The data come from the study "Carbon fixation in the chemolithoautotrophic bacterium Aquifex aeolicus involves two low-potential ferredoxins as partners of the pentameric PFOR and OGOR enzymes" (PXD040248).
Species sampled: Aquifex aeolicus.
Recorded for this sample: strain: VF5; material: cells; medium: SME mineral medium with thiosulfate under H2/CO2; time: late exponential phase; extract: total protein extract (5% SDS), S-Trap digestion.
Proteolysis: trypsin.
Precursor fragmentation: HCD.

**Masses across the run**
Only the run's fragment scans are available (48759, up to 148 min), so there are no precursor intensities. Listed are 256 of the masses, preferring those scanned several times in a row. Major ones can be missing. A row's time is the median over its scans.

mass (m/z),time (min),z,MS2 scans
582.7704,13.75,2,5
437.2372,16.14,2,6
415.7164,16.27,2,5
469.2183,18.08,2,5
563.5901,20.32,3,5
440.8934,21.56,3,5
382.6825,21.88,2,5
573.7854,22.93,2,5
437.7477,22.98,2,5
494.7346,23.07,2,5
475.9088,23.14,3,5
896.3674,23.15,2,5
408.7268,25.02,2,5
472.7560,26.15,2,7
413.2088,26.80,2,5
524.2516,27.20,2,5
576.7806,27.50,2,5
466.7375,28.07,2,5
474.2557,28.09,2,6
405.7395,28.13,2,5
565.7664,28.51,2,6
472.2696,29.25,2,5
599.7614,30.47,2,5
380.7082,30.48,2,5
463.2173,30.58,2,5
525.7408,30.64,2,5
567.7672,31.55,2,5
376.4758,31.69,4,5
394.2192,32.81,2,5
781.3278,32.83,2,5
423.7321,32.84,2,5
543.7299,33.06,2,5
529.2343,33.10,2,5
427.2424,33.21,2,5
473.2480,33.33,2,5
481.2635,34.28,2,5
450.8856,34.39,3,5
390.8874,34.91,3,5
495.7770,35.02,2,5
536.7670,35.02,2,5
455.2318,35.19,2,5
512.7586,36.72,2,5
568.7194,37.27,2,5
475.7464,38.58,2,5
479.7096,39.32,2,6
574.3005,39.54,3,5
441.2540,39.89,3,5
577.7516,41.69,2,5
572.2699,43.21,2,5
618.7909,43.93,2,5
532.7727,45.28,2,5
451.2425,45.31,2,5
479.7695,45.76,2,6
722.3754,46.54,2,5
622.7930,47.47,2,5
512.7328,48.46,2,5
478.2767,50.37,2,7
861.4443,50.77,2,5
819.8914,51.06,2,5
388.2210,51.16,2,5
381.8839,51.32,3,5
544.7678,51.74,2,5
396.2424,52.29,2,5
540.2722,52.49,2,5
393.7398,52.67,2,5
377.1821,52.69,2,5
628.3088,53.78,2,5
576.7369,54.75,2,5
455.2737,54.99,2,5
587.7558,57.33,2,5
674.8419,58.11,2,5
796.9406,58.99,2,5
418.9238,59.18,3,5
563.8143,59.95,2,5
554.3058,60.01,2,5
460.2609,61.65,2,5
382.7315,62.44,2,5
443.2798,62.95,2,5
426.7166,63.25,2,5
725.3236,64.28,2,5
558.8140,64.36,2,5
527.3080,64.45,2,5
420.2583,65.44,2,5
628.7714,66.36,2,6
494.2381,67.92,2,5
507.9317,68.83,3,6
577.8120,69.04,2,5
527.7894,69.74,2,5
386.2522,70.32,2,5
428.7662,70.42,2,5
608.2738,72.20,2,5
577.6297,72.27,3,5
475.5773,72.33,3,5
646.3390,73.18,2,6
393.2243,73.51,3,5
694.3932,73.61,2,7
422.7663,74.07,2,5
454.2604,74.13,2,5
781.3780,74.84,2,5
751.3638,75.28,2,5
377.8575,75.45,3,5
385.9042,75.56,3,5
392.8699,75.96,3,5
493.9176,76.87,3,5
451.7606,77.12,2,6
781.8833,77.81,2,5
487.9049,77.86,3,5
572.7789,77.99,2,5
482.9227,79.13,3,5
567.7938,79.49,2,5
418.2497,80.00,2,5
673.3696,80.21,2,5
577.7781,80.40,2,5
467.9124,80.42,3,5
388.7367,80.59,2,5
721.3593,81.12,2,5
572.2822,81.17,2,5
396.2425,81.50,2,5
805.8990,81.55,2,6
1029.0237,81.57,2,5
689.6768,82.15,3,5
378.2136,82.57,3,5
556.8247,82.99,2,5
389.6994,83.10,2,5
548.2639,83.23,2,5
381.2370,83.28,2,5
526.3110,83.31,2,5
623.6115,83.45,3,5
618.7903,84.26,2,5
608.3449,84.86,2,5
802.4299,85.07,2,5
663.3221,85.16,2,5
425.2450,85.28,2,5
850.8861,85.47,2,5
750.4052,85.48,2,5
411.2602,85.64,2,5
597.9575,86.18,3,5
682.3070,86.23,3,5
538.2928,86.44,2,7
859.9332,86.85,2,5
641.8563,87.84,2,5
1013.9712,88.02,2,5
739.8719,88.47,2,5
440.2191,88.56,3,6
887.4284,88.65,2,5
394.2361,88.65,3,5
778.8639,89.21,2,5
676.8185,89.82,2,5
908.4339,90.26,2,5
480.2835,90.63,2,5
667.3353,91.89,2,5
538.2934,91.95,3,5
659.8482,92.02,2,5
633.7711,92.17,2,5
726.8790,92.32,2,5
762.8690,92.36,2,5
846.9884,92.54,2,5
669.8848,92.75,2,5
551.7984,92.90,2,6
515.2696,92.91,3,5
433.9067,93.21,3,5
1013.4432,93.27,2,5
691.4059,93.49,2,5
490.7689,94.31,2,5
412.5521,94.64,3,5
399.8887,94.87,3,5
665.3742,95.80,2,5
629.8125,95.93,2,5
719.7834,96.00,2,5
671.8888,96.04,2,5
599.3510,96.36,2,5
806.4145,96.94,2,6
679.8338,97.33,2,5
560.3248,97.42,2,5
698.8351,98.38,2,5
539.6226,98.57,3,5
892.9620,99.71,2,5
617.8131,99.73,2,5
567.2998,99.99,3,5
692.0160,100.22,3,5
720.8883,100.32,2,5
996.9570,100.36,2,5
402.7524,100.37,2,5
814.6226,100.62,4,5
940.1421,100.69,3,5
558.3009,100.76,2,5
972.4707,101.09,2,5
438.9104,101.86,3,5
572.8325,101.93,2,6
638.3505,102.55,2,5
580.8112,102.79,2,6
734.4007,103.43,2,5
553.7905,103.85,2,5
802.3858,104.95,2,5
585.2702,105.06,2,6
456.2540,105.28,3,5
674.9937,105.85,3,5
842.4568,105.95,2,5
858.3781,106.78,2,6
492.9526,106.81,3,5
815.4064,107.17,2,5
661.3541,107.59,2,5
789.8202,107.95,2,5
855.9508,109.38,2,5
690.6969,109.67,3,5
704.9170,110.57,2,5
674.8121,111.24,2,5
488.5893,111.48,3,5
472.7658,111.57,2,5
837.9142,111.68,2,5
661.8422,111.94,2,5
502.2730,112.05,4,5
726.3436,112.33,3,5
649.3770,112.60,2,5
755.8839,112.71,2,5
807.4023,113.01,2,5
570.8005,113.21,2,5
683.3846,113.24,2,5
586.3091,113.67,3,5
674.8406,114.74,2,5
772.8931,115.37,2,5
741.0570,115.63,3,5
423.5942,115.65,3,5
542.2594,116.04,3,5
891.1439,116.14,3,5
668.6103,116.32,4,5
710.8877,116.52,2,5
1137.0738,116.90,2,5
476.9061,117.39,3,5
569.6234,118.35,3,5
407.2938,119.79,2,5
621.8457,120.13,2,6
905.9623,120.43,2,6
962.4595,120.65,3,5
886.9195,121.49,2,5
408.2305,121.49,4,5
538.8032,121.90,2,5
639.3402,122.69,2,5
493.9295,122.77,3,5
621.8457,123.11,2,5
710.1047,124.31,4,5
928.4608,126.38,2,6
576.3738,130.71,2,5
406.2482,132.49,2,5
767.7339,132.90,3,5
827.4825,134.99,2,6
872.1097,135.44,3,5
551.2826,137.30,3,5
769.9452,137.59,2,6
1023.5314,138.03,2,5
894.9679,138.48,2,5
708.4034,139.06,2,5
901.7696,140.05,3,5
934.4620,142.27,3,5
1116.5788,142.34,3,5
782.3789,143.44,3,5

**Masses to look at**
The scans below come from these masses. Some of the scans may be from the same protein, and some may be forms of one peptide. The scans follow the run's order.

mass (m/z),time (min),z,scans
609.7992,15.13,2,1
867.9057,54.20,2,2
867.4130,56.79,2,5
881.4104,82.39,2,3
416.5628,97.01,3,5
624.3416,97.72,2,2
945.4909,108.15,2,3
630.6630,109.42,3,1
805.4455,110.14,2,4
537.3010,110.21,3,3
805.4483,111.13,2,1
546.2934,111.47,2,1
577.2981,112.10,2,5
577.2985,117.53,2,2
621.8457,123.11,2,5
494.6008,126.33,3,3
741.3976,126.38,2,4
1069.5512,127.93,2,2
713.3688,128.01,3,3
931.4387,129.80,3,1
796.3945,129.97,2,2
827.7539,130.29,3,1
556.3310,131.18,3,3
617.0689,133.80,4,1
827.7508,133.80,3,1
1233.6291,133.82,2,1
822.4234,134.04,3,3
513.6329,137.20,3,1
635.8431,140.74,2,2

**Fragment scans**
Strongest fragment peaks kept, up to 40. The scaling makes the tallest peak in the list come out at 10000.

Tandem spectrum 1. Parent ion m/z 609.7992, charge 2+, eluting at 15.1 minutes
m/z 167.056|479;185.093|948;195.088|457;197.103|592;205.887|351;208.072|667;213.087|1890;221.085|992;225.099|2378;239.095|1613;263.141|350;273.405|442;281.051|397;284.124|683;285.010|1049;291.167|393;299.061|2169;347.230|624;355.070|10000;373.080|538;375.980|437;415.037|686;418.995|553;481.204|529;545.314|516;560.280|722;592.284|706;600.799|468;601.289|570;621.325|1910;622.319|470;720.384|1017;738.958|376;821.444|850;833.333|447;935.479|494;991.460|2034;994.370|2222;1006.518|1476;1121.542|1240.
Fragment matches: 291.167 [y3 +SGK]; 621.325 [y6 +TTQ]; 720.384 [y7 +V]; 821.444 [y8 +T]; 935.479 [y9 +N]; 1006.518 [y10 +A]; 1121.542 [y11 +D]; 213.087 [b2 +PD]; 284.124 [b3 +A]; 481.204 [b5-H2O]; 185.093 [a2]; 600.799 [precursor-H2O++]; 601.289 [precursor-NH3++]
Candidate peptides:
1. PDANTVTTQSGK - high
Protein: Sulfide-quinone reductase (sqr, O67931)

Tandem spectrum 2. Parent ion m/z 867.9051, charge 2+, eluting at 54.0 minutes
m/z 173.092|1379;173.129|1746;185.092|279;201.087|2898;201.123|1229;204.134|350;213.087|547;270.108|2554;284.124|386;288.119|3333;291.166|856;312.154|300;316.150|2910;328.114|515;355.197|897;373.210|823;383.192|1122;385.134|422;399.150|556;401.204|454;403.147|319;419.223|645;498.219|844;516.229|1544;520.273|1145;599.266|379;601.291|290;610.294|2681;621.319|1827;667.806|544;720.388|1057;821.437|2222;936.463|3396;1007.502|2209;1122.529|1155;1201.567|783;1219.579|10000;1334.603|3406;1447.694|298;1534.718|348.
Against scan 1, this peptide measures about 516.21 Da heavier. The peaks in common include scan 1's y3, y6, y7 and y8.
Fragment matches: 204.134 [y2 +GK]; 291.166 [y3 +S]; 419.223 [y4 +Q]; 520.273 [y5 +T]; 621.319 [y6 +T]; 720.388 [y7 +V]; 821.437 [y8 +T]; 936.463 [y9 +N[Deamidated]]; 1007.502 [y10 +A]; 1122.529 [y11 +D]; 1219.579 [y12 +P]; 610.294 [y12++]; 1334.603 [y13 +D]; 667.806 [y13++]; 1447.694 [y14 +I]; 1534.718 [y15 +S]; 201.087 [b2 +AE]; 288.119 [b3 +S]; 401.204 [b4 +I]; 516.229 [b5 +D]; 1201.567 [y12-H2O]; 601.291 [y12-H2O++]; 270.108 [b3-H2O]; 383.192 [b4-H2O]; 498.219 [b5-H2O]; 173.092 [a2]; 373.210 [a4]; 173.129 [internal SI-CO]; 185.092 [internal DP-CO]; 201.123 [internal SI]; 213.087 [internal DP]; 284.124 [internal PDA]; 316.150 [internal SID]; 328.114 [internal DPD]; 399.150 [internal DPDA]; 403.147 [internal DAN[Deamidated]T]; 599.266 [internal PDAN[Deamidated]TV]
Candidate peptides:
1. AESIDPDAN[Deamidated]TVTTQSGK - high
Protein: Sulfide-quinone reductase (sqr, O67931)

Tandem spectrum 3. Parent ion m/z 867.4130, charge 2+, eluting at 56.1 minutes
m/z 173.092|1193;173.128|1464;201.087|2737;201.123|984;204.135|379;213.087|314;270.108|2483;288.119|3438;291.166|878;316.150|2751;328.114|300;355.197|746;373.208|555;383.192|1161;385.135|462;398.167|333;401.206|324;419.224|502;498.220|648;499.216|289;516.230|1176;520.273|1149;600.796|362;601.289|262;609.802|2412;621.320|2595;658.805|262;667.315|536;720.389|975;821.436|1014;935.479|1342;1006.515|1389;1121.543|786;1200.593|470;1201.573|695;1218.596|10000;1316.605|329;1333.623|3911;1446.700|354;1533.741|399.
Relative to scan 2, the neutral mass is about 0.98 Da lighter. Recurring here: scan 2's b5, y2, y3, y4, y5, y6, y7 and y8. Moved by the same mass, divided by the ion's charge: scan 2's y9 to 935.479, y10 to 1006.515, y11 to 1121.543, y12 to 1218.596, y12++ to 609.802.
Fragment matches: 204.135 [y2 +GK]; 291.166 [y3 +S]; 419.224 [y4 +Q]; 520.273 [y5 +T]; 621.320 [y6 +T]; 720.389 [y7 +V]; 821.436 [y8 +T]; 935.479 [y9 +N]; 1006.515 [y10 +A]; 1121.543 [y11 +D]; 1218.596 [y12 +P]; 609.802 [y12++]; 1333.623 [y13 +D]; 667.315 [y13++]; 1446.700 [y14 +I]; 1533.741 [y15 +S]; 201.087 [b2 +AE]; 288.119 [b3 +S]; 401.206 [b4 +I]; 516.230 [b5 +D]; 1200.593 [y12-H2O]; 1201.573 [y12-NH3]; 600.796 [y12-H2O++]; 601.289 [y12-NH3++]; 1316.605 [y13-NH3]; 658.805 [y13-NH3++]; 270.108 [b3-H2O]; 383.192 [b4-H2O]; 498.220 [b5-H2O]; 173.092 [a2]; 373.208 [a4]; 173.128 [internal SI-CO]; 201.123 [internal SI]; 213.087 [internal DP]; 316.150 [internal SID]; 328.114 [internal DPD]; 398.167 [internal PDAN]; 499.216 [internal PDANT]
Candidate peptides:
1. AESIDPDANTVTTQSGK - high
Protein: Sulfide-quinone reductase (sqr, O67931)

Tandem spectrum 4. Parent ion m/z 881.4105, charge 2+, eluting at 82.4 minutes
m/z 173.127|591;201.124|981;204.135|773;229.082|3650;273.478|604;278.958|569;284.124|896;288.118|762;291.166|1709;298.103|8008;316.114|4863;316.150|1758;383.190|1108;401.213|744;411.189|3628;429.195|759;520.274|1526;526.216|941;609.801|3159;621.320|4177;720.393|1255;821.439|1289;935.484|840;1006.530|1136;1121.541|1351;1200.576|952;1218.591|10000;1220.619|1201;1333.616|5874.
Against scan 3, this peptide measures about 27.99 Da heavier. The peaks in common include scan 3's y7, y8, y9, y10, y11, y12, y12++ and y13. Shifted by that mass: that scan's b2 to 229.082, b3 to 316.114, b4 to 429.195.
Fragment matches: 204.135 [y2 +GK]; 291.166 [y3 +S]; 520.274 [y5 +TQ]; 621.320 [y6 +T]; 720.393 [y7 +V]; 821.439 [y8 +T]; 935.484 [y9 +N]; 1006.530 [y10 +A]; 1121.541 [y11 +D]; 1218.591 [y12 +P]; 609.801 [y12++]; 1333.616 [y13 +D]; 229.082 [b2 +[Formyl]-AE]; 316.114 [b3 +S]; 429.195 [b4 +I]; 401.213 [y4-H2O]; 1200.576 [y12-H2O]; 298.103 [b3-H2O]; 411.189 [b4-H2O]; 526.216 [b5-H2O]; 288.118 [a3]; 173.127 [internal SI-CO]; 201.124 [internal SI]; 284.124 [internal PDA]; 316.150 [internal SID]
Candidate peptides:
1. [Formyl]-AESIDPDANTVTTQSGK - fairly high
Protein: Sulfide-quinone reductase (sqr, O67931)

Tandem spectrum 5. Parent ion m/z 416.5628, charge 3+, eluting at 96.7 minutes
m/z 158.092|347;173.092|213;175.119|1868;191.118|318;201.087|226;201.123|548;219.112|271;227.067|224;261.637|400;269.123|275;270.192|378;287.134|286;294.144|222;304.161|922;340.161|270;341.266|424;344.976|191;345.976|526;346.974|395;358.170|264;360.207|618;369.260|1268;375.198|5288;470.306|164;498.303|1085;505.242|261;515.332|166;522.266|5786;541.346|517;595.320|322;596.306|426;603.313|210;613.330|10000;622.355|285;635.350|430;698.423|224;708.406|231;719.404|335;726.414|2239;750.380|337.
Fragment matches: 175.119 [y1 +R]; 304.161 [y2 +E]; 375.198 [y3 +A]; 522.266 [y4 +F]; 261.637 [y4++]; 635.350 [y5 +L]; 750.380 [y6 +D]; 270.192 [b2 +RL]; 369.260 [b3 +V]; 498.303 [b4 +E]; 613.330 [b5 +D]; 726.414 [b6 +L]; 158.092 [y1-NH3]; 287.134 [y2-NH3]; 358.170 [y3-NH3]; 505.242 [y4-NH3]; 595.320 [b5-H2O]; 596.306 [b5-NH3]; 708.406 [b6-H2O]; 341.266 [a3]; 470.306 [a4]; 698.423 [a6]; 173.092 [internal AE-CO]; 191.118 [internal FA-CO]; 201.087 [internal AE]; 219.112 [internal FA]
Candidate peptides:
1. RLVEDLFAER - high
Protein: Sulfide-quinone reductase (sqr, O67931)

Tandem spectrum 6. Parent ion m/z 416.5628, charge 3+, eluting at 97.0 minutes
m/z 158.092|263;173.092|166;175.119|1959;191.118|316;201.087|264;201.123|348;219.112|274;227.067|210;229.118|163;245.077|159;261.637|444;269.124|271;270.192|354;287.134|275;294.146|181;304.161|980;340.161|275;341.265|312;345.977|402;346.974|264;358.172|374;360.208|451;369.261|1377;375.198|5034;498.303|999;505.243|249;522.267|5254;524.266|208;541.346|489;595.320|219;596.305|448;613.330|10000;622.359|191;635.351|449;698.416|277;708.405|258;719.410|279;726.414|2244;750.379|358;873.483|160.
Same precursor as scan 5 and at about the same time. Shared peaks include scan 5's b6, y1, y2, y3, y4, y4++, y5 and y6.
Fragment matches: 175.119 [y1 +R]; 304.161 [y2 +E]; 375.198 [y3 +A]; 522.267 [y4 +F]; 261.637 [y4++]; 635.351 [y5 +L]; 750.379 [y6 +D]; 270.192 [b2 +RL]; 369.261 [b3 +V]; 498.303 [b4 +E]; 613.330 [b5 +D]; 726.414 [b6 +L]; 873.483 [b7 +F]; 158.092 [y1-NH3]; 287.134 [y2-NH3]; 358.172 [y3-NH3]; 505.243 [y4-NH3]; 595.320 [b5-H2O]; 596.305 [b5-NH3]; 708.405 [b6-H2O]; 341.265 [a3]; 698.416 [a6]; 173.092 [internal AE-CO]; 191.118 [internal FA-CO]; 201.087 [internal AE]; 201.123 [internal VE-CO]; 219.112 [internal FA]; 227.067 [internal ED-H2O]; 229.118 [internal VE]; 245.077 [internal ED]
Candidate peptides:
1. RLVEDLFAER - high
Protein: Sulfide-quinone reductase (sqr, O67931)

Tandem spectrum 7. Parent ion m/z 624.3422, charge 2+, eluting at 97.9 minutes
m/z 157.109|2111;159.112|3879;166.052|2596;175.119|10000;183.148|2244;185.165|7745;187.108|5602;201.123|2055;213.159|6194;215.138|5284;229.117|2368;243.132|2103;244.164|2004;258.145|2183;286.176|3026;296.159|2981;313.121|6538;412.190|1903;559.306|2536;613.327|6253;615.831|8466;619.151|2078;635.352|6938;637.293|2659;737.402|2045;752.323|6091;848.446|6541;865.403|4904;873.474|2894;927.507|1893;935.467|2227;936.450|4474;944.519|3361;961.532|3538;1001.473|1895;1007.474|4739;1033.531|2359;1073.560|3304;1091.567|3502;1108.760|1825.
Same neutral mass as scan 5, at another charge. Recurring here: that scan's b5, y1 and y5.
Fragment matches: 175.119 [y1 +R]; 635.352 [y5]; 1091.567 [y9]; 613.327 [b5]; 873.474 [b7 +LF]; 944.519 [b8 +A]; 1073.560 [b9 +E]; 157.109 [y1-H2O]; 927.507 [b8-NH3]; 615.831 [precursor-NH3++]
Candidate peptides:
1. RLVEDLFAER - high
Protein: Sulfide-quinone reductase (sqr, O67931)

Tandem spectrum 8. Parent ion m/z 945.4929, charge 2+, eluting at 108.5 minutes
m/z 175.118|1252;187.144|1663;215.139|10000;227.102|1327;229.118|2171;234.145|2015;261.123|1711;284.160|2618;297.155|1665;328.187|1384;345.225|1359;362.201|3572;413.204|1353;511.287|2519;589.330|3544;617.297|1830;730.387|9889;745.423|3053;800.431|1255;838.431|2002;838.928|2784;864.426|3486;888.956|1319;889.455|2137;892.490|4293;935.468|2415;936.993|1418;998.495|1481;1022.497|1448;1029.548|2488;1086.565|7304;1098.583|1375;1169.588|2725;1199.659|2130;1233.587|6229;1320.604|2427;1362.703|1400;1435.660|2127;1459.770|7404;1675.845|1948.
Fragment matches: 234.145 [y2 +SK]; 362.201 [y4 +GA]; 589.330 [y7 +GGI]; 745.423 [y9 +GV]; 892.490 [y10 +F]; 1029.548 [y11 +H]; 1086.565 [y12 +G]; 1199.659 [y13 +L]; 1362.703 [y14 +Y]; 1459.770 [y15 +P]; 730.387 [y15++]; 1675.845 [y17 +SE]; 838.431 [y17++]; 888.956 [y18++ +T]; 215.139 [b2 +IT]; 998.495 [b9]; 284.160 [b3-H2O]; 413.204 [b4-H2O]; 187.144 [a2]; 227.102 [internal EP]; 261.123 [internal PY]; 838.928 [y17++ iso1]; 889.455 [y18++ iso1]
Candidate peptides:
1. ITSEPYLGHFGVGGIGASK - high
Protein: Sulfide-quinone reductase (sqr, O67931)

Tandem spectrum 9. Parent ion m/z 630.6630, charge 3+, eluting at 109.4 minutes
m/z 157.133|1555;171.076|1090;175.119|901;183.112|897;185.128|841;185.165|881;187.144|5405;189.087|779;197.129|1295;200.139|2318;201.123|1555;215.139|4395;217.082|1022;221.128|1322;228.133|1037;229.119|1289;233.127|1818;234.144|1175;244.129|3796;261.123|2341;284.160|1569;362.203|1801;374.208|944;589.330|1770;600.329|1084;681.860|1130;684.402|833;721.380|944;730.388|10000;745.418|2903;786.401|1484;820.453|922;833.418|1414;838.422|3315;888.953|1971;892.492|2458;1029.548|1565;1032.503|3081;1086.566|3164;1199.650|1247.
The same neutral mass as scan 8, in a different charge state. Recurring here: that scan's y9, y10, y11, y12, y13, y15++, y17++ and y18++.
Fragment matches: 234.144 [y2 +SK]; 362.203 [y4 +GA]; 589.330 [y7 +GGI]; 745.418 [y9 +GV]; 892.492 [y10 +F]; 1029.548 [y11 +H]; 1086.566 [y12 +G]; 1199.650 [y13 +L]; 600.329 [y13++]; 681.860 [y14++ +Y]; 730.388 [y15++ +P]; 838.422 [y17++ +SE]; 888.953 [y18++ +T]; 215.139 [b2 +IT]; 721.380 [y15-H2O++]; 197.129 [b2-H2O]; 284.160 [b3-H2O]; 786.401 [b7-H2O]; 187.144 [a2]; 171.076 [internal TS-H2O]; 189.087 [internal TS]; 217.082 [internal SE]; 228.133 [internal GGI]; 233.127 [internal PY-CO]; 261.123 [internal PY]; 374.208 [internal PYL]
Candidate peptides:
1. ITSEPYLGHFGVGGIGASK - high
Protein: Sulfide-quinone reductase (sqr, O67931)

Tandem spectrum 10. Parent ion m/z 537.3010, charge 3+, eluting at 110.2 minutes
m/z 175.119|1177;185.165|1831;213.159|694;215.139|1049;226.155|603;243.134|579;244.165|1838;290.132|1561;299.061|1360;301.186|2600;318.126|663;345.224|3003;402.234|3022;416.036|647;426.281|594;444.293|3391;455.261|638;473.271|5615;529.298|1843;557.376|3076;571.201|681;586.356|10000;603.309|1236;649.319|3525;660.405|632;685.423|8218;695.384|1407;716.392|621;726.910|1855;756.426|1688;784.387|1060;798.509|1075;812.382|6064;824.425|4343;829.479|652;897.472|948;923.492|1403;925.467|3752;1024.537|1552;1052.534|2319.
Fragment matches: 244.165 [y2 +PK]; 301.186 [y3 +G]; 402.234 [y4 +T]; 473.271 [y5 +A]; 586.356 [y6 +I]; 685.423 [y7 +V]; 798.509 [y8 +L]; 649.319 [b5]; 812.382 [b6 +Y]; 925.467 [b7 +L]; 1024.537 [b8 +V]; 226.155 [y2-H2O]; 455.261 [y5-H2O]; 784.387 [a6]; 897.472 [a7]; 185.165 [internal LV-CO]; 213.159 [internal LV]; 215.139 [internal IE-CO]; 243.134 [internal IE]; 571.201 [internal EYDY]
Candidate peptides:
1. KIEYDYLVIATGPK - high
Protein: Sulfide-quinone reductase (sqr, O67931)

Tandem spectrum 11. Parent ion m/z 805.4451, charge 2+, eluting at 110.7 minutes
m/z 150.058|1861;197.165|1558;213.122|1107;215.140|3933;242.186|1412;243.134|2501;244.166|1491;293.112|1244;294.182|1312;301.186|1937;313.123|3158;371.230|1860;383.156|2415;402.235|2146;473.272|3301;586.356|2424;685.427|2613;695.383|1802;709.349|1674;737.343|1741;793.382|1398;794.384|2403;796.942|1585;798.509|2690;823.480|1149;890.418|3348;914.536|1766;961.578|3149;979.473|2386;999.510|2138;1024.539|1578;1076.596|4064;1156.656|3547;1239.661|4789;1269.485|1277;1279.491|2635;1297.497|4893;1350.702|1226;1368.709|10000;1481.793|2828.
Same neutral mass as scan 10, in a different charge state and at about the same time. The peaks in common include scan 10's b8, y2, y3, y4, y5, y6, y7 and y8.
Fragment matches: 244.166 [y2 +PK]; 301.186 [y3 +G]; 402.235 [y4 +T]; 473.272 [y5 +A]; 586.356 [y6 +I]; 685.427 [y7 +V]; 798.509 [y8 +L]; 961.578 [y9 +Y]; 1076.596 [y10 +D]; 1239.661 [y11 +Y]; 1368.709 [y12 +E]; 1481.793 [y13 +I]; 242.186 [b2 +KI]; 371.230 [b3 +E]; 1024.539 [b8]; 1350.702 [y12-H2O]; 215.140 [internal IE-CO]; 243.134 [internal IE]; 293.112 [internal EY]
Candidate peptides:
1. KIEYDYLVIATGPK - high
Protein: Sulfide-quinone reductase (sqr, O67931)

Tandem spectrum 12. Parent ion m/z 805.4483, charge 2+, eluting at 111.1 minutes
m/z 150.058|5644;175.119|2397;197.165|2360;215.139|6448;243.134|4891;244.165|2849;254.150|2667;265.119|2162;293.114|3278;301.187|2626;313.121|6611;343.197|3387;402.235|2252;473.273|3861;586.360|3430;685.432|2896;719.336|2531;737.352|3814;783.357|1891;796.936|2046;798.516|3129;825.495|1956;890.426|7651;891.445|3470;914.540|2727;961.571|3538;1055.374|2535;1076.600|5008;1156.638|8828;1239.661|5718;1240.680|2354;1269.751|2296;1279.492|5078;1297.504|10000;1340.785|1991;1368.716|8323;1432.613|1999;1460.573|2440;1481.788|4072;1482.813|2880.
Same neutral mass as scan 10, at another charge. Recurring here: scan 10's y2, y3, y4, y5, y6, y7 and y8.
Fragment matches: 244.165 [y2 +PK]; 301.187 [y3 +G]; 402.235 [y4 +T]; 473.273 [y5 +A]; 586.360 [y6 +I]; 685.432 [y7 +V]; 798.516 [y8 +L]; 961.571 [y9 +Y]; 1076.600 [y10 +D]; 1239.661 [y11 +Y]; 1368.716 [y12 +E]; 1481.788 [y13 +I]; 796.936 [precursor-NH3++]; 343.197 [internal IATG]
Candidate peptides:
1. KIEYDYLVIATGPK - high
Protein: Sulfide-quinone reductase (sqr, O67931)

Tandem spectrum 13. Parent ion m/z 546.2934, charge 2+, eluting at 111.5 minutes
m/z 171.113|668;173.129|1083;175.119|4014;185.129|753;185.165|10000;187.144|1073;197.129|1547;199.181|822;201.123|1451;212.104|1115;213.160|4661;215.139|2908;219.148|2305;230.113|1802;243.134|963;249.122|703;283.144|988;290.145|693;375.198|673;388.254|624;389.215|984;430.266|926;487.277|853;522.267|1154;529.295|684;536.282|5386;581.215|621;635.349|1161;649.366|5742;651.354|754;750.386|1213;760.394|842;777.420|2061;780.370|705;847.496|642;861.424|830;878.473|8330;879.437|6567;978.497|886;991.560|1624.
Compared with scan 5, this peptide measures about 156.09 Da lighter. Shared peaks include that scan's y1, y3, y4, y5 and y6. Moved by the same mass: scan 5's b3 to 213.160 (b2 here).
Fragment matches: 175.119 [y1 +R]; 375.198 [y3 +AE]; 522.267 [y4 +F]; 635.349 [y5 +L]; 750.386 [y6 +D]; 879.437 [y7 +E]; 978.497 [y8 +V]; 213.160 [b2 +LV]; 861.424 [y7-H2O]; 185.165 [a2]
Candidate peptides:
1. LVEDLFAER - fairly high
Protein: Sulfide-quinone reductase (sqr, O67931)

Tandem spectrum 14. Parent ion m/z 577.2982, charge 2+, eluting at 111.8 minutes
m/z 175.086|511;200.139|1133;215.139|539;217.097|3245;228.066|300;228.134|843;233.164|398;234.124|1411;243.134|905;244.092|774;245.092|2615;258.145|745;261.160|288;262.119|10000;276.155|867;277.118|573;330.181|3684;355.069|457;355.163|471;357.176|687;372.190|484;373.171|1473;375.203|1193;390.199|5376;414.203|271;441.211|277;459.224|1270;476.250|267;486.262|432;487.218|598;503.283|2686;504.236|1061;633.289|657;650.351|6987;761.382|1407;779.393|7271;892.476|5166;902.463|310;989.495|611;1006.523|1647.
Fragment matches: 276.155 [y2 +EK]; 390.199 [y3 +N]; 503.283 [y4 +I]; 650.351 [y5 +F]; 779.393 [y6 +E]; 892.476 [y7 +I]; 1006.523 [y8 +N]; 262.119 [b2 +FN]; 375.203 [b3 +I]; 258.145 [y2-H2O]; 372.190 [y3-H2O]; 373.171 [y3-NH3]; 761.382 [y6-H2O]; 989.495 [y8-NH3]; 245.092 [b2-NH3]; 487.218 [b4-NH3]; 234.124 [a2]; 200.139 [internal NI-CO]; 215.139 [internal IE-CO]; 228.134 [internal NI]; 233.164 [internal FI-CO]; 243.134 [internal IE]; 244.092 [internal NE]; 261.160 [internal FI]; 277.118 [internal EF]; 357.176 [internal NIE]
Candidate peptides:
1. FNIEFINEK - high
Protein: Sulfide-quinone reductase (sqr, O67931)

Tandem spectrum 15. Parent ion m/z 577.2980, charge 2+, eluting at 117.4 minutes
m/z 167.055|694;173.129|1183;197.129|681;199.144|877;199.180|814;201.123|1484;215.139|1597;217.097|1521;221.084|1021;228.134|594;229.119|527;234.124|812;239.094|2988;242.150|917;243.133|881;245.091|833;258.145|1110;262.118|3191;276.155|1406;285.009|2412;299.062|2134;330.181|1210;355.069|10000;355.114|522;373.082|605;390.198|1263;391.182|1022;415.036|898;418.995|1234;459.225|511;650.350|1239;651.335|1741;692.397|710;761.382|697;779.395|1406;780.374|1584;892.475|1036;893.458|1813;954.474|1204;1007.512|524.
Same precursor as scan 14, but 6 min later. Shared peaks include scan 14's b2, y2, y3, y5, y6 and y7.
Fragment matches: 276.155 [y2 +EK]; 390.198 [y3 +N]; 650.350 [y5 +FI]; 779.395 [y6 +E]; 892.475 [y7 +I]; 262.118 [b2 +FN]; 258.145 [y2-H2O]; 761.382 [y6-H2O]; 245.091 [b2-NH3]; 234.124 [a2]
Candidate peptides:
1. FNIEFINEK - high
Protein: Sulfide-quinone reductase (sqr, O67931)

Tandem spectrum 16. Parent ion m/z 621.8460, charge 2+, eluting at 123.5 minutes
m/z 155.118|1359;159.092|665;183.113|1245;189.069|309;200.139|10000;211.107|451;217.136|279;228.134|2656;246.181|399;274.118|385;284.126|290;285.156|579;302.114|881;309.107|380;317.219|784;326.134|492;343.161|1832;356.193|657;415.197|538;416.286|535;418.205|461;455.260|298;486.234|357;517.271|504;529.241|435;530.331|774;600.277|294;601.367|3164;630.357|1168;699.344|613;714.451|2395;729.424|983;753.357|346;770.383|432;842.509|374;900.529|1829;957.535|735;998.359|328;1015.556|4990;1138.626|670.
Fragment matches: 246.181 [y2 +VK]; 317.219 [y3 +A]; 416.286 [y4 +V]; 530.331 [y5 +N]; 601.367 [y6 +A]; 714.451 [y7 +I]; 900.529 [y8 +W]; 1015.556 [y9 +D]; 228.134 [b2 +NI]; 343.161 [b3 +D]; 529.241 [b4 +W]; 211.107 [b2-NH3]; 326.134 [b3-NH3]; 200.139 [a2]; 274.118 [internal DW-CO]; 285.156 [internal ANV]; 302.114 [internal DW]; 356.193 [internal ANVA]; 415.197 [internal IDW]; 486.234 [internal DWIA]; 159.092 [Imm-W]
Candidate peptides:
1. NIDWIANVAVK - high
Protein: Sulfide-quinone reductase (sqr, O67931)

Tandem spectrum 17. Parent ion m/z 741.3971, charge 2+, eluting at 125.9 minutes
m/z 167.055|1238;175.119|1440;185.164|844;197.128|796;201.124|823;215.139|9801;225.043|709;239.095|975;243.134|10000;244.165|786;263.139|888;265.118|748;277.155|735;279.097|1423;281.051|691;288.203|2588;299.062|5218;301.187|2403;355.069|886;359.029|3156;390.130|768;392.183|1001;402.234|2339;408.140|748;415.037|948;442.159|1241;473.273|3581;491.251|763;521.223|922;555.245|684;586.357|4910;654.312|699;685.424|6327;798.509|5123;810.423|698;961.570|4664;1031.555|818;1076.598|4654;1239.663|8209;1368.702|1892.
Relative to scan 11, this peptide measures about 128.10 Da lighter. Recurring here: scan 11's y5, y6, y7, y8, y9, y10, y11 and y12. Moved by the same mass: scan 11's b3 to 243.134 (b2 here).
Fragment matches: 244.165 [y2 +PK]; 301.187 [y3 +G]; 402.234 [y4 +T]; 473.273 [y5 +A]; 586.357 [y6 +I]; 685.424 [y7 +V]; 798.509 [y8 +L]; 961.570 [y9 +Y]; 1076.598 [y10 +D]; 1239.663 [y11 +Y]; 1368.702 [y12 +E]; 243.134 [b2 +IE]; 521.223 [b4 +YD]; 215.139 [a2]; 277.155 [internal YL]; 279.097 [internal YD]; 390.130 [internal EYD-H2O]; 392.183 [internal DYL]; 408.140 [internal EYD]; 442.159 [internal YDY]; 491.251 [internal DYLV]; 555.245 [internal YDYL]
Candidate peptides:
1. IEYDYLVIATGPK - high
Protein: Sulfide-quinone reductase (sqr, O67931)

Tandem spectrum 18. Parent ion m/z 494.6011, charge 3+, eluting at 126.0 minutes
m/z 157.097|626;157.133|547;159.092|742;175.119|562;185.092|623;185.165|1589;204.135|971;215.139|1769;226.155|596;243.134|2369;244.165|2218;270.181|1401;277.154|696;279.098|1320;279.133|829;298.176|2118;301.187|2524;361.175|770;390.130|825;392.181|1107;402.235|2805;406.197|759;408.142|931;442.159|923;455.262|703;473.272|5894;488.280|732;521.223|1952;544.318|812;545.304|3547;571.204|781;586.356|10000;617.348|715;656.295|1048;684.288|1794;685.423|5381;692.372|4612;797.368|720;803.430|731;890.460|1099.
Same neutral mass as scan 17, at another charge and at about the same time. The peaks in common include scan 17's b2, b4, y2, y3, y4, y5, y6 and y7.
Fragment matches: 244.165 [y2 +PK]; 301.187 [y3 +G]; 402.235 [y4 +T]; 473.272 [y5 +A]; 586.356 [y6 +I]; 685.423 [y7 +V]; 243.134 [b2 +IE]; 406.197 [b3 +Y]; 521.223 [b4 +D]; 684.288 [b5 +Y]; 797.368 [b6 +L]; 226.155 [y2-H2O]; 455.262 [y5-H2O]; 215.139 [a2]; 656.295 [a5]; 277.154 [internal YL]; 279.098 [internal YD]; 390.130 [internal EYD-H2O]; 392.181 [internal DYL]; 408.142 [internal EYD]; 442.159 [internal YDY]; 571.204 [internal EYDY]
Candidate peptides:
1. IEYDYLVIATGPK - high
Protein: Sulfide-quinone reductase (sqr, O67931)

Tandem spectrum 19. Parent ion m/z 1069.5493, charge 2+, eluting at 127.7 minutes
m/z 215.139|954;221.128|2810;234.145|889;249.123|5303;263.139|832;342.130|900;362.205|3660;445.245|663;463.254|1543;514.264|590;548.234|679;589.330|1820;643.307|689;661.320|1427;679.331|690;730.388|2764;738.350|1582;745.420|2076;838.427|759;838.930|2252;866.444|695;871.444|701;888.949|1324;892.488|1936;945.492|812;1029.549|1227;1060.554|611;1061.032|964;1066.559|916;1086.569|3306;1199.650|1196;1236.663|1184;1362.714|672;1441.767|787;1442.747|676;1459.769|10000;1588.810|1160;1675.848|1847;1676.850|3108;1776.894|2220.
Against scan 8, this peptide measures about 248.11 Da heavier. Shared peaks include scan 8's y11, y12, y13, y14, y15, y15++, y17 and y17++. Moved by the same mass: scan 8's b2 to 463.254 (b4 here).
Fragment matches: 234.145 [y2 +SK]; 589.330 [y7]; 745.420 [y9 +GV]; 892.488 [y10 +F]; 1029.549 [y11 +H]; 1086.569 [y12 +G]; 1199.650 [y13 +L]; 1362.714 [y14 +Y]; 1459.769 [y15 +P]; 730.388 [y15++]; 1588.810 [y16 +E]; 1675.848 [y17 +S]; 838.427 [y17++]; 945.492 [y19++ +IT]; 249.123 [b2 +TF]; 362.205 [b3 +I]; 463.254 [b4 +T]; 679.331 [b6 +SE]; 1776.894 [b17]; 888.949 [b17++]; 1441.767 [y15-H2O]; 1442.747 [y15-NH3]; 445.245 [b4-H2O]; 661.320 [b6-H2O]; 221.128 [a2]; 1060.554 [precursor-H2O++]; 1061.032 [precursor-NH3++]; 215.139 [internal IT]; 1676.850 [y17 iso1]
Candidate peptides:
1. TFITSEPYLGHFGVGGIGASK - high
Protein: Sulfide-quinone reductase (sqr, O67931)

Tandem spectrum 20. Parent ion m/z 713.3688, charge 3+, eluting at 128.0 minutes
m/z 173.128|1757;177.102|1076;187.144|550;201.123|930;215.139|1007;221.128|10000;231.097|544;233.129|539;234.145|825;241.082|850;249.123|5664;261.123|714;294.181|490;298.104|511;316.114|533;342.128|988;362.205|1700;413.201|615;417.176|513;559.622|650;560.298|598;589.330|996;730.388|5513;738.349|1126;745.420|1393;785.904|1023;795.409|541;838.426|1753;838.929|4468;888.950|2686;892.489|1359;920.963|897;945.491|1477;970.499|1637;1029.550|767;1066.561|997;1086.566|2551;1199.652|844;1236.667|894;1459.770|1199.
Same neutral mass as scan 19, at another charge and at about the same time. Shared peaks include scan 19's y10, y11, y12, y13, y15, y15++, y17++ and y19++.
Fragment matches: 234.145 [y2 +SK]; 589.330 [y7]; 745.420 [y9 +GV]; 892.489 [y10 +F]; 1029.550 [y11 +H]; 1086.566 [y12 +G]; 1199.652 [y13 +L]; 1459.770 [y15 +PY]; 730.388 [y15++]; 838.426 [y17++ +SE]; 945.491 [y19++ +IT]; 249.123 [b2 +TF]; 362.205 [b3 +I]; 888.950 [b17++]; 785.904 [y16-H2O++]; 221.128 [a2]; 187.144 [internal IT-CO]; 215.139 [internal IT]; 233.129 [internal PY-CO]; 261.123 [internal PY]
Candidate peptides:
1. TFITSEPYLGHFGVGGIGASK - high
Protein: Sulfide-quinone reductase (sqr, O67931)

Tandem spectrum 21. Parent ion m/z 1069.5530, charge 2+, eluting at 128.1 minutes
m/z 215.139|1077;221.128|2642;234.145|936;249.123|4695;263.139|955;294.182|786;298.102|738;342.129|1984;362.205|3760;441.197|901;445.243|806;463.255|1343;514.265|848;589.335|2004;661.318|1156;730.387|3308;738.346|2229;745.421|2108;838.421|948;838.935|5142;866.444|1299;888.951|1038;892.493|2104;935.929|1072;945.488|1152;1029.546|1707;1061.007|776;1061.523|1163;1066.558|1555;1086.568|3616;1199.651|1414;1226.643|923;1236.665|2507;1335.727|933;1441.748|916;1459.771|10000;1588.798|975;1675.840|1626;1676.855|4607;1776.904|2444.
The same neutral mass as scan 20, at another charge and at about the same time. Recurring here: scan 20's y10, y11, y12, y13, y15, y15++, y17++ and y19++.
Fragment matches: 234.145 [y2 +SK]; 589.335 [y7]; 745.421 [y9 +GV]; 892.493 [y10 +F]; 1029.546 [y11 +H]; 1086.568 [y12 +G]; 1199.651 [y13 +L]; 1459.771 [y15 +PY]; 730.387 [y15++]; 1588.798 [y16 +E]; 1675.840 [y17 +S]; 838.421 [y17++]; 945.488 [y19++ +IT]; 249.123 [b2 +TF]; 362.205 [b3 +I]; 463.255 [b4 +T]; 1776.904 [b17]; 888.951 [b17++]; 1441.748 [y15-H2O]; 445.243 [b4-H2O]; 661.318 [b6-H2O]; 221.128 [a2]; 215.139 [internal IT]
Candidate peptides:
1. TFITSEPYLGHFGVGGIGASK - high
Protein: Sulfide-quinone reductase (sqr, O67931)

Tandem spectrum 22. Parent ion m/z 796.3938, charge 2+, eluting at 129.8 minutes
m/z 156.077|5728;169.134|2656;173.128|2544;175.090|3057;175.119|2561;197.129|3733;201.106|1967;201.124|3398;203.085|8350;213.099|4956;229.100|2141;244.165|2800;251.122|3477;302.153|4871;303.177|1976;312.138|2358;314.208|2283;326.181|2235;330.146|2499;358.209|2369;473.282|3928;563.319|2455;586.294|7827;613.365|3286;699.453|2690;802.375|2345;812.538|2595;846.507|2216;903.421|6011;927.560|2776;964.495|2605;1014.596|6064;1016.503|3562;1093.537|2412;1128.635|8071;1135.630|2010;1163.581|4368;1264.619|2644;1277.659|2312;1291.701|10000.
Fragment matches: 156.077 [y1 +H]; 213.099 [y2 +G]; 326.181 [y3 +L]; 586.294 [y5 +PY]; 802.375 [y7 +SE]; 903.421 [y8 +T]; 1016.503 [y9 +I]; 1163.581 [y10 +F]; 1264.619 [y11 +T]; 197.129 [b2 +VP]; 169.134 [a2]; 312.138 [internal PMT-H2O]; 330.146 [internal PMT]
Candidate peptides:
1. VPMTFITSEPYLGH - high
Protein: Sulfide-quinone reductase (sqr, O67931)

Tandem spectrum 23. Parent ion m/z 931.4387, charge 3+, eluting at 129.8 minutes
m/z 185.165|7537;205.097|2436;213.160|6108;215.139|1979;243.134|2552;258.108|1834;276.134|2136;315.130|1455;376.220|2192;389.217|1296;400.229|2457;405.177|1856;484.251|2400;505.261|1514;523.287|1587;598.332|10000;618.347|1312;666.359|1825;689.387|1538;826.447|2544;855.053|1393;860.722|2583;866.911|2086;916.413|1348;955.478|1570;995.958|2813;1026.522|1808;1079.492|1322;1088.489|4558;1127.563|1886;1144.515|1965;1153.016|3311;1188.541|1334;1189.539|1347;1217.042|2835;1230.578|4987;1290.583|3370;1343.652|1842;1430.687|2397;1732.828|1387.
Fragment matches: 376.220 [y3 +TQK]; 505.261 [y4 +E]; 618.347 [y5 +L]; 689.387 [y6 +A]; 826.447 [y7 +H]; 955.478 [y8 +E]; 1026.522 [y9 +A]; 1127.563 [y10 +T]; 1230.578 [y11 +C]; 1343.652 [y12 +I]; 1430.687 [y13 +S]; 1732.828 [y16 +NST]; 866.911 [y16++]; 995.958 [y18++ +EE]; 1088.489 [y20++ +GQ]; 1153.016 [y21++ +E]; 1188.541 [y22++ +A]; 1217.042 [y23++ +G]; 1290.583 [y24++ +F]; 860.722 [y24+++]; 213.160 [b2 +LV]; 1144.515 [b22++]; 1079.492 [b21-NH3++]; 185.165 [a2]; 205.097 [internal FG]; 215.139 [internal LE-CO]; 243.134 [internal LE]; 258.108 [internal QE]; 276.134 [internal FGA]; 315.130 [internal EGQ]; 405.177 [internal FGAE]
Candidate peptides:
1. LVFGAEGQEENSTSICTAEHALETQK - high
Protein: Sulfide-quinone reductase (sqr, O67931)

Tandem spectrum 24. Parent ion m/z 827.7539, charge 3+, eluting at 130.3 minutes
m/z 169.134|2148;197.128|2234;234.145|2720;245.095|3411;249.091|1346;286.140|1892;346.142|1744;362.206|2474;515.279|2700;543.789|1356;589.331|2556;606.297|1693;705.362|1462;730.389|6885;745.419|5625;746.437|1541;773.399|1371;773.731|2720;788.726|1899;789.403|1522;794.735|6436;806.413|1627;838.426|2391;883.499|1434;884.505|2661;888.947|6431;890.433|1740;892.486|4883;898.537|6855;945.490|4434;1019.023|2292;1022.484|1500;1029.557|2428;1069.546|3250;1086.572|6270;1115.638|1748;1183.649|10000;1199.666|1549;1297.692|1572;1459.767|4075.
Compared with scan 21, the neutral mass is about 343.15 Da heavier. The peaks in common include that scan's y10, y11, y12, y13, y15, y15++, y17++ and y19++. Shifted by that mass: that scan's b3 to 705.362 (b6 here), b4 to 806.413 (b7 here).
Fragment matches: 234.145 [y2 +SK]; 362.206 [y4 +GA]; 589.331 [y7 +GGI]; 745.419 [y9 +GV]; 892.486 [y10 +F]; 1029.557 [y11 +H]; 515.279 [y11++]; 1086.572 [y12 +G]; 543.789 [y12++]; 1199.666 [y13 +L]; 1459.767 [y15 +PY]; 730.389 [y15++]; 838.426 [y17++ +SE]; 888.947 [y18++ +T]; 945.490 [y19++ +I]; 1019.023 [y20++ +F]; 1069.546 [y21++ +T]; 794.735 [y23+++ +PM[Oxidation]]; 197.128 [b2 +VP]; 705.362 [b6]; 806.413 [b7 +T]; 1022.484 [b9 +SE]; 169.134 [a2]; 245.095 [internal PM[Oxidation]]; 249.091 [internal M[Oxidation]T]; 346.142 [internal PM[Oxidation]T]; 606.297 [internal PM[Oxidation]TFI]
Candidate peptides:
1. VPM[Oxidation]TFITSEPYLGHFGVGGIGASK - high
Protein: Sulfide-quinone reductase (sqr, O67931)

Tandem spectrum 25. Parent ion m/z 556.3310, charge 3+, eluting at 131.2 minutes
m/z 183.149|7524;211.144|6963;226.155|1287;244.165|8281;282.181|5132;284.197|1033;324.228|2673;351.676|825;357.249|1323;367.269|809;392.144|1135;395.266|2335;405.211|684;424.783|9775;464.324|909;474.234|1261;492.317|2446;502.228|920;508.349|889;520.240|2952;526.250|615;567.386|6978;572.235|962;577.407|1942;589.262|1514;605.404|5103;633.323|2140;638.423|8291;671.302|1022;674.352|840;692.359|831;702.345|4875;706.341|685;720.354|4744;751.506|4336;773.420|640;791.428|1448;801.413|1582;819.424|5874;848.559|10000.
Fragment matches: 244.165 [y2 +PK]; 357.249 [y3 +L]; 567.386 [y5 +PL]; 284.197 [y5++]; 638.423 [y6 +A]; 751.506 [y7 +L]; 848.559 [y8 +P]; 424.783 [y8++]; 405.211 [b3 +KFE]; 520.240 [b4 +D]; 633.323 [b5 +I]; 720.354 [b6 +S]; 819.424 [b7 +V]; 226.155 [y2-H2O]; 502.228 [b4-H2O]; 702.345 [b6-H2O]; 351.676 [b6-H2O++]; 801.413 [b7-H2O]; 692.359 [a6]; 791.428 [a7]; 183.149 [internal PL-CO]; 211.144 [internal PL]; 282.181 [internal PLA]; 324.228 [internal PLL]; 392.144 [internal FED]; 395.266 [internal LAPL]; 492.317 [internal PLAPL]; 605.404 [internal PLAPLL]
Candidate peptides:
1. KFEDISVPLAPLLPK - high
Protein: Sulfide-quinone reductase (sqr, O67931)

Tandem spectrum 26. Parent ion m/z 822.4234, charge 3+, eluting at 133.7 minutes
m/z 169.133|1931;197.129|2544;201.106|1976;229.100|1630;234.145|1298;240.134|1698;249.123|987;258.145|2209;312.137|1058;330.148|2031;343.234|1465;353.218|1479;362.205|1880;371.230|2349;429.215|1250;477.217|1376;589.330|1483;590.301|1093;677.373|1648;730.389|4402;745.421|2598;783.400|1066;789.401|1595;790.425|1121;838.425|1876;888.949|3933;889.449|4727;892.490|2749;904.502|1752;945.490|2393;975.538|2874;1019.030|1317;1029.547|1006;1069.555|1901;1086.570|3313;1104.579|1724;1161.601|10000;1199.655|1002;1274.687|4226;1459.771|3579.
Against scan 24, the neutral mass is about 15.99 Da lighter. Shared peaks include that scan's y13, y15, y15++, y17++, y18++, y19++, y20++ and y21++. Shifted by that mass, divided by the ion's charge: scan 24's b7 to 790.425, y23+++ to 789.401.
Fragment matches: 234.145 [y2 +SK]; 362.205 [y4 +GA]; 589.330 [y7 +GGI]; 745.421 [y9 +GV]; 892.490 [y10 +F]; 1029.547 [y11 +H]; 1086.570 [y12 +G]; 1199.655 [y13 +L]; 1459.771 [y15 +PY]; 730.389 [y15++]; 838.425 [y17++ +SE]; 888.949 [y18++ +T]; 945.490 [y19++ +I]; 1019.030 [y20++ +F]; 1069.555 [y21++ +T]; 789.401 [y23+++ +PM]; 197.129 [b2 +VP]; 429.215 [b4 +MT]; 790.425 [b7 +FIT]; 258.145 [y6-NH3++]; 169.133 [a2]; 201.106 [internal PM-CO]; 229.100 [internal PM]; 249.123 [internal TF]; 312.137 [internal PMT-H2O]; 330.148 [internal PMT]; 477.217 [internal PMTF]; 590.301 [internal PMTFI]; 889.449 [y18++ iso1]
Candidate peptides:
1. VPMTFITSEPYLGHFGVGGIGASK - high
Protein: Sulfide-quinone reductase (sqr, O67931)
Probable co-eluting peptide: IGSILGEANINIAGFR, 2+, precursor 822.96. Ions: 371.230 [b4]; 677.373 [y6]; 904.502 [y8]; 975.538 [y9]; 1104.579 [y10]; 1161.601 [y11]; 1274.687 [y12]

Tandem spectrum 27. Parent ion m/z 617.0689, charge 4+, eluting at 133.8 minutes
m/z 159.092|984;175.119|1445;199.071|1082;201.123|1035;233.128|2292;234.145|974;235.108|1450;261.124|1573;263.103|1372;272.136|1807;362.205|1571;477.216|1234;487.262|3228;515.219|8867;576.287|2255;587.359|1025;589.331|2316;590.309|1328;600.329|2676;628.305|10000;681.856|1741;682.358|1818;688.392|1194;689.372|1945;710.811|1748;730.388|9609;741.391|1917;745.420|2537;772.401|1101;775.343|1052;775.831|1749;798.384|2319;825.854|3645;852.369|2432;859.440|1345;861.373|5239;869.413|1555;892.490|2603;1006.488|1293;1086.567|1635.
Same neutral mass as scan 26, in a different charge state and at about the same time. Shared peaks include that scan's y2, y4, y7, y9, y10, y12 and y15++.
Fragment matches: 234.145 [y2 +SK]; 362.205 [y4 +GA]; 589.331 [y7 +GGI]; 688.392 [y8 +V]; 745.420 [y9 +G]; 892.490 [y10 +F]; 1086.567 [y12 +GH]; 600.329 [y13++ +L]; 681.856 [y14++ +Y]; 730.388 [y15++ +P]; 487.262 [y15+++]; 576.287 [b5]; 689.372 [b6 +I]; 1006.488 [b9 +TSE]; 772.401 [b7-H2O]; 859.440 [b8-H2O]; 477.216 [internal PMTF]; 682.358 [y14++ iso1]
Candidate peptides:
1. VPMTFITSEPYLGHFGVGGIGASK - high
Protein: Sulfide-quinone reductase (sqr, O67931)

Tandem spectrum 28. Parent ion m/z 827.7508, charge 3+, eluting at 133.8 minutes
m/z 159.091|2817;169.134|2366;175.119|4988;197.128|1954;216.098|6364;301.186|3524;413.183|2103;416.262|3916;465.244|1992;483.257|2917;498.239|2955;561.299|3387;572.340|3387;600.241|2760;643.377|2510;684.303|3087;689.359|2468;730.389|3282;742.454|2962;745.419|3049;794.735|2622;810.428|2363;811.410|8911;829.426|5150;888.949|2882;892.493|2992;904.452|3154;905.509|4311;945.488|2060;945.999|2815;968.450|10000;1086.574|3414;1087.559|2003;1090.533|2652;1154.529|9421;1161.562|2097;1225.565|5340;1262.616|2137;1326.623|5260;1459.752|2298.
Same precursor as scan 24, but 4 min later. The peaks in common include scan 24's y9, y10, y12, y15, y15++, y18++, y19++ and y23+++.
Fragment matches: 745.419 [y9]; 892.493 [y10 +F]; 1086.574 [y12 +GH]; 1459.752 [y15 +PYL]; 730.389 [y15++]; 888.949 [y18++ +TSE]; 945.488 [y19++ +I]; 794.735 [y23+++]; 197.128 [b2 +VP]; 829.426 [y17-H2O++]; 169.134 [a2]
Candidate peptides:
1. VPM[Oxidation]TFITSEPYLGHFGVGGIGASK - fairly high
Protein: Sulfide-quinone reductase (sqr, O67931)
Probable co-eluting peptide: SAGLTAWGNIADGM[Oxidation]FK, 2+, precursor 827.90. Ions: 216.098 [b3]; 498.239 [y4]; 684.303 [y6]; 968.450 [y9]; 1154.529 [y10]; 1225.565 [y11]

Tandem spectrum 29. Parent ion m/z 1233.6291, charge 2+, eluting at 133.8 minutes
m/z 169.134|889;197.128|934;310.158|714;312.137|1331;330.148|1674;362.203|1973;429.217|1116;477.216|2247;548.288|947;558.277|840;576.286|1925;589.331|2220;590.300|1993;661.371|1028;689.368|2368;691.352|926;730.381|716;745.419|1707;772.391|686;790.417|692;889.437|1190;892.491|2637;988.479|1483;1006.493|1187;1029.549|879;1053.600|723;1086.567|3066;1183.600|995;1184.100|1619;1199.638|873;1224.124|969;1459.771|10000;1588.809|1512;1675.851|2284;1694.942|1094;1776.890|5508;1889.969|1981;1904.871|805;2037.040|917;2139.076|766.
Fragment matches: 362.203 [y4]; 589.331 [y7 +GGI]; 745.419 [y9 +GV]; 892.491 [y10 +F]; 1029.549 [y11 +H]; 1086.567 [y12 +G]; 1459.771 [y15 +PYL]; 730.381 [y15++]; 1588.809 [y16 +E]; 1675.851 [y17 +S]; 1776.890 [y18 +T]; 1889.969 [y19 +I]; 2037.040 [y20 +F]; 1183.600 [y23++ +PMT]; 197.128 [b2 +VP]; 429.217 [b4 +MT]; 576.286 [b5 +F]; 689.368 [b6 +I]; 790.417 [b7 +T]; 1006.493 [b9 +SE]; 889.437 [b16++]; 310.158 [b3-H2O]; 558.277 [b5-H2O]; 988.479 [b9-H2O]; 169.134 [a2]; 548.288 [a5]; 661.371 [a6]; 1224.124 [precursor-H2O++]; 312.137 [internal PMT-H2O]; 330.148 [internal PMT]; 477.216 [internal PMTF]; 590.300 [internal PMTFI]; 691.352 [internal PMTFIT]; 1184.100 [y23++ iso1]
Candidate peptides:
1. VPMTFITSEPYLGHFGVGGIGASK isolated at M+1 - high
Protein: Sulfide-quinone reductase (sqr, O67931)

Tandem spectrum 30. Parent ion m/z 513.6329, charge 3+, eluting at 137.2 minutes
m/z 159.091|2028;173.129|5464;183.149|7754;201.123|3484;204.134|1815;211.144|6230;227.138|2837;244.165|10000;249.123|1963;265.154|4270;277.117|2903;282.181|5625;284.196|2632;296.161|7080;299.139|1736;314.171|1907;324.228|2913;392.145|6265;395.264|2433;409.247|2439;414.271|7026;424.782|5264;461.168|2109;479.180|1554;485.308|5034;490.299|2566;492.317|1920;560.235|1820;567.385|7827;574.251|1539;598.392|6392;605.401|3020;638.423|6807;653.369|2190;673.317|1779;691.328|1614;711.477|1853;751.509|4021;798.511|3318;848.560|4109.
Against scan 25, the neutral mass is about 128.09 Da lighter. The peaks in common include that scan's y2, y5, y5++, y6, y7, y8 and y8++. Shifted by that mass: that scan's b3 to 277.117 (b2 here), b4 to 392.145 (b3 here), b7 to 691.328 (b6 here).
Fragment matches: 244.165 [y2 +PK]; 567.385 [y5 +PLL]; 284.196 [y5++]; 638.423 [y6 +A]; 751.509 [y7 +L]; 848.560 [y8 +P]; 424.782 [y8++]; 277.117 [b2 +FE]; 392.145 [b3 +D]; 691.328 [b6 +ISV]; 227.138 [y2-NH3]; 574.251 [b5-H2O]; 673.317 [b6-H2O]; 249.123 [a2]; 282.181 [internal PLA]; 324.228 [internal PLL]; 395.264 [internal LAPL]; 492.317 [internal PLAPL]; 605.401 [internal PLAPLL]
Candidate peptides:
1. FEDISVPLAPLLPK - high
Protein: Sulfide-quinone reductase (sqr, O67931)

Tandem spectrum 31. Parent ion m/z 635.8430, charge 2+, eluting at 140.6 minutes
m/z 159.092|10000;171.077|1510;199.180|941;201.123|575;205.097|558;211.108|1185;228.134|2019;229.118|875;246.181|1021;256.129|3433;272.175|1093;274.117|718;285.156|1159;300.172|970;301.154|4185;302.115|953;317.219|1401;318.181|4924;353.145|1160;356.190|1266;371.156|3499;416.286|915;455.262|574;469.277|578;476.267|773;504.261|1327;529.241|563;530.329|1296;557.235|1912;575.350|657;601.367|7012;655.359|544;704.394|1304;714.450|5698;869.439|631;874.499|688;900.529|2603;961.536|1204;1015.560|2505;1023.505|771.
Compared with scan 16, this peptide measures about 27.99 Da heavier. The peaks in common include scan 16's y2, y3, y4, y5, y6, y7, y8 and y9. Shifted by that mass: that scan's b2 to 256.129, b3 to 371.156, b4 to 557.235.
Fragment matches: 246.181 [y2 +VK]; 317.219 [y3 +A]; 416.286 [y4 +V]; 530.329 [y5 +N]; 601.367 [y6 +A]; 714.450 [y7 +I]; 900.529 [y8 +W]; 1015.560 [y9 +D]; 256.129 [b2 +[Formyl]-NI]; 371.156 [b3 +D]; 557.235 [b4 +W]; 353.145 [b3-H2O]; 228.134 [a2]; 529.241 [a4]; 201.123 [internal ID-CO]; 229.118 [internal ID]; 272.175 [internal WI-CO]; 274.117 [internal DW-CO]; 285.156 [internal ANV]; 300.172 [internal WI]; 302.115 [internal DW]; 356.190 [internal ANVA]; 159.092 [Imm-W]
Candidate peptides:
1. [Formyl]-NIDWIANVAVK - fairly high
Protein: Sulfide-quinone reductase (sqr, O67931)

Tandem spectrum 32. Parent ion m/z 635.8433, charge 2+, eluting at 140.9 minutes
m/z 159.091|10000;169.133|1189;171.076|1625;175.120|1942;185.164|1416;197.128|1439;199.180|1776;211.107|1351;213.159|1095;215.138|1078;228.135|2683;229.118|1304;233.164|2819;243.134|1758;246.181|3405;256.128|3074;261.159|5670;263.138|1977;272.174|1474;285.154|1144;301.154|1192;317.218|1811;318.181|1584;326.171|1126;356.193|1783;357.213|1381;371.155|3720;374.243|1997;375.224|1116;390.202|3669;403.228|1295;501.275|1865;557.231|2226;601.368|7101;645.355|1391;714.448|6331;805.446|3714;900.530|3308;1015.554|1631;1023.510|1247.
The same precursor as scan 31 and at about the same time. Shared peaks include scan 31's b3, b4, y2, y3, y6, y7, y8 and y9.
Fragment matches: 246.181 [y2 +VK]; 317.218 [y3 +A]; 601.368 [y6 +ANV]; 714.448 [y7 +I]; 900.530 [y8 +W]; 1015.554 [y9 +D]; 256.128 [b2 +[Formyl]-NI]; 371.155 [b3 +D]; 557.231 [b4 +W]; 228.135 [a2]; 229.118 [internal ID]; 285.154 [internal ANV]; 356.193 [internal ANVA]; 159.091 [Imm-W]
Candidate peptides:
1. [Formyl]-NIDWIANVAVK - fairly high
Protein: Sulfide-quinone reductase (sqr, O67931)

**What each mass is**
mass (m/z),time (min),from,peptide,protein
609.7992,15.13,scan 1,PDANTVTTQSGK,sqr
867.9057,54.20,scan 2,AESIDPDAN[Deamidated]TVTTQSGK,sqr
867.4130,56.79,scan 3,AESIDPDANTVTTQSGK,sqr
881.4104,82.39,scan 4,[Formyl]-AESIDPDANTVTTQSGK,sqr
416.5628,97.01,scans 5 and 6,RLVEDLFAER,sqr
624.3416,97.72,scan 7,RLVEDLFAER,sqr
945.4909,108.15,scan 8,ITSEPYLGHFGVGGIGASK,sqr
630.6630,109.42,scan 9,ITSEPYLGHFGVGGIGASK,sqr
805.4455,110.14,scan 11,KIEYDYLVIATGPK,sqr
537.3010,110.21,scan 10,KIEYDYLVIATGPK,sqr
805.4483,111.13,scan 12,KIEYDYLVIATGPK,sqr
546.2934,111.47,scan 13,LVEDLFAER,sqr
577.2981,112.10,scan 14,FNIEFINEK,sqr
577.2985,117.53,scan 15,FNIEFINEK,sqr
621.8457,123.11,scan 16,NIDWIANVAVK,sqr
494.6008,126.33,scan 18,IEYDYLVIATGPK,sqr
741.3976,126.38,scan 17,IEYDYLVIATGPK,sqr
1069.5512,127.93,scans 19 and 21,TFITSEPYLGHFGVGGIGASK,sqr
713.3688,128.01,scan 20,TFITSEPYLGHFGVGGIGASK,sqr
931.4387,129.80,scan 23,LVFGAEGQEENSTSICTAEHALETQK,sqr
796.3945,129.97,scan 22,VPMTFITSEPYLGH,sqr
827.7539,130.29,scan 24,VPM[Oxidation]TFITSEPYLGHFGVGGIGASK,sqr
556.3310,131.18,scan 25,KFEDISVPLAPLLPK,sqr
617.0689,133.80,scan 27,VPMTFITSEPYLGHFGVGGIGASK,sqr
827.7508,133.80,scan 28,VPM[Oxidation]TFITSEPYLGHFGVGGIGASK,sqr
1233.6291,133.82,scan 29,VPMTFITSEPYLGHFGVGGIGASK isolated at M+1,sqr
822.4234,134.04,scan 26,VPMTFITSEPYLGHFGVGGIGASK,sqr
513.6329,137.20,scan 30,FEDISVPLAPLLPK,sqr
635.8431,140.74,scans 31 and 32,[Formyl]-NIDWIANVAVK,sqr

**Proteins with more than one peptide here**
- Scans 1, 2, 3, 4, 5, 6, 7, 8, 9, 10, 11, 12, 13, 14, 15, 16, 17, 18, 19, 20, 21, 22, 23, 24, 25, 26, 27, 28, 29, 30, 31 and 32: 15 peptides of Sulfide-quinone reductase (sqr, O67931). These scans cover residues 54-134 and 180-224 of its 430 residues.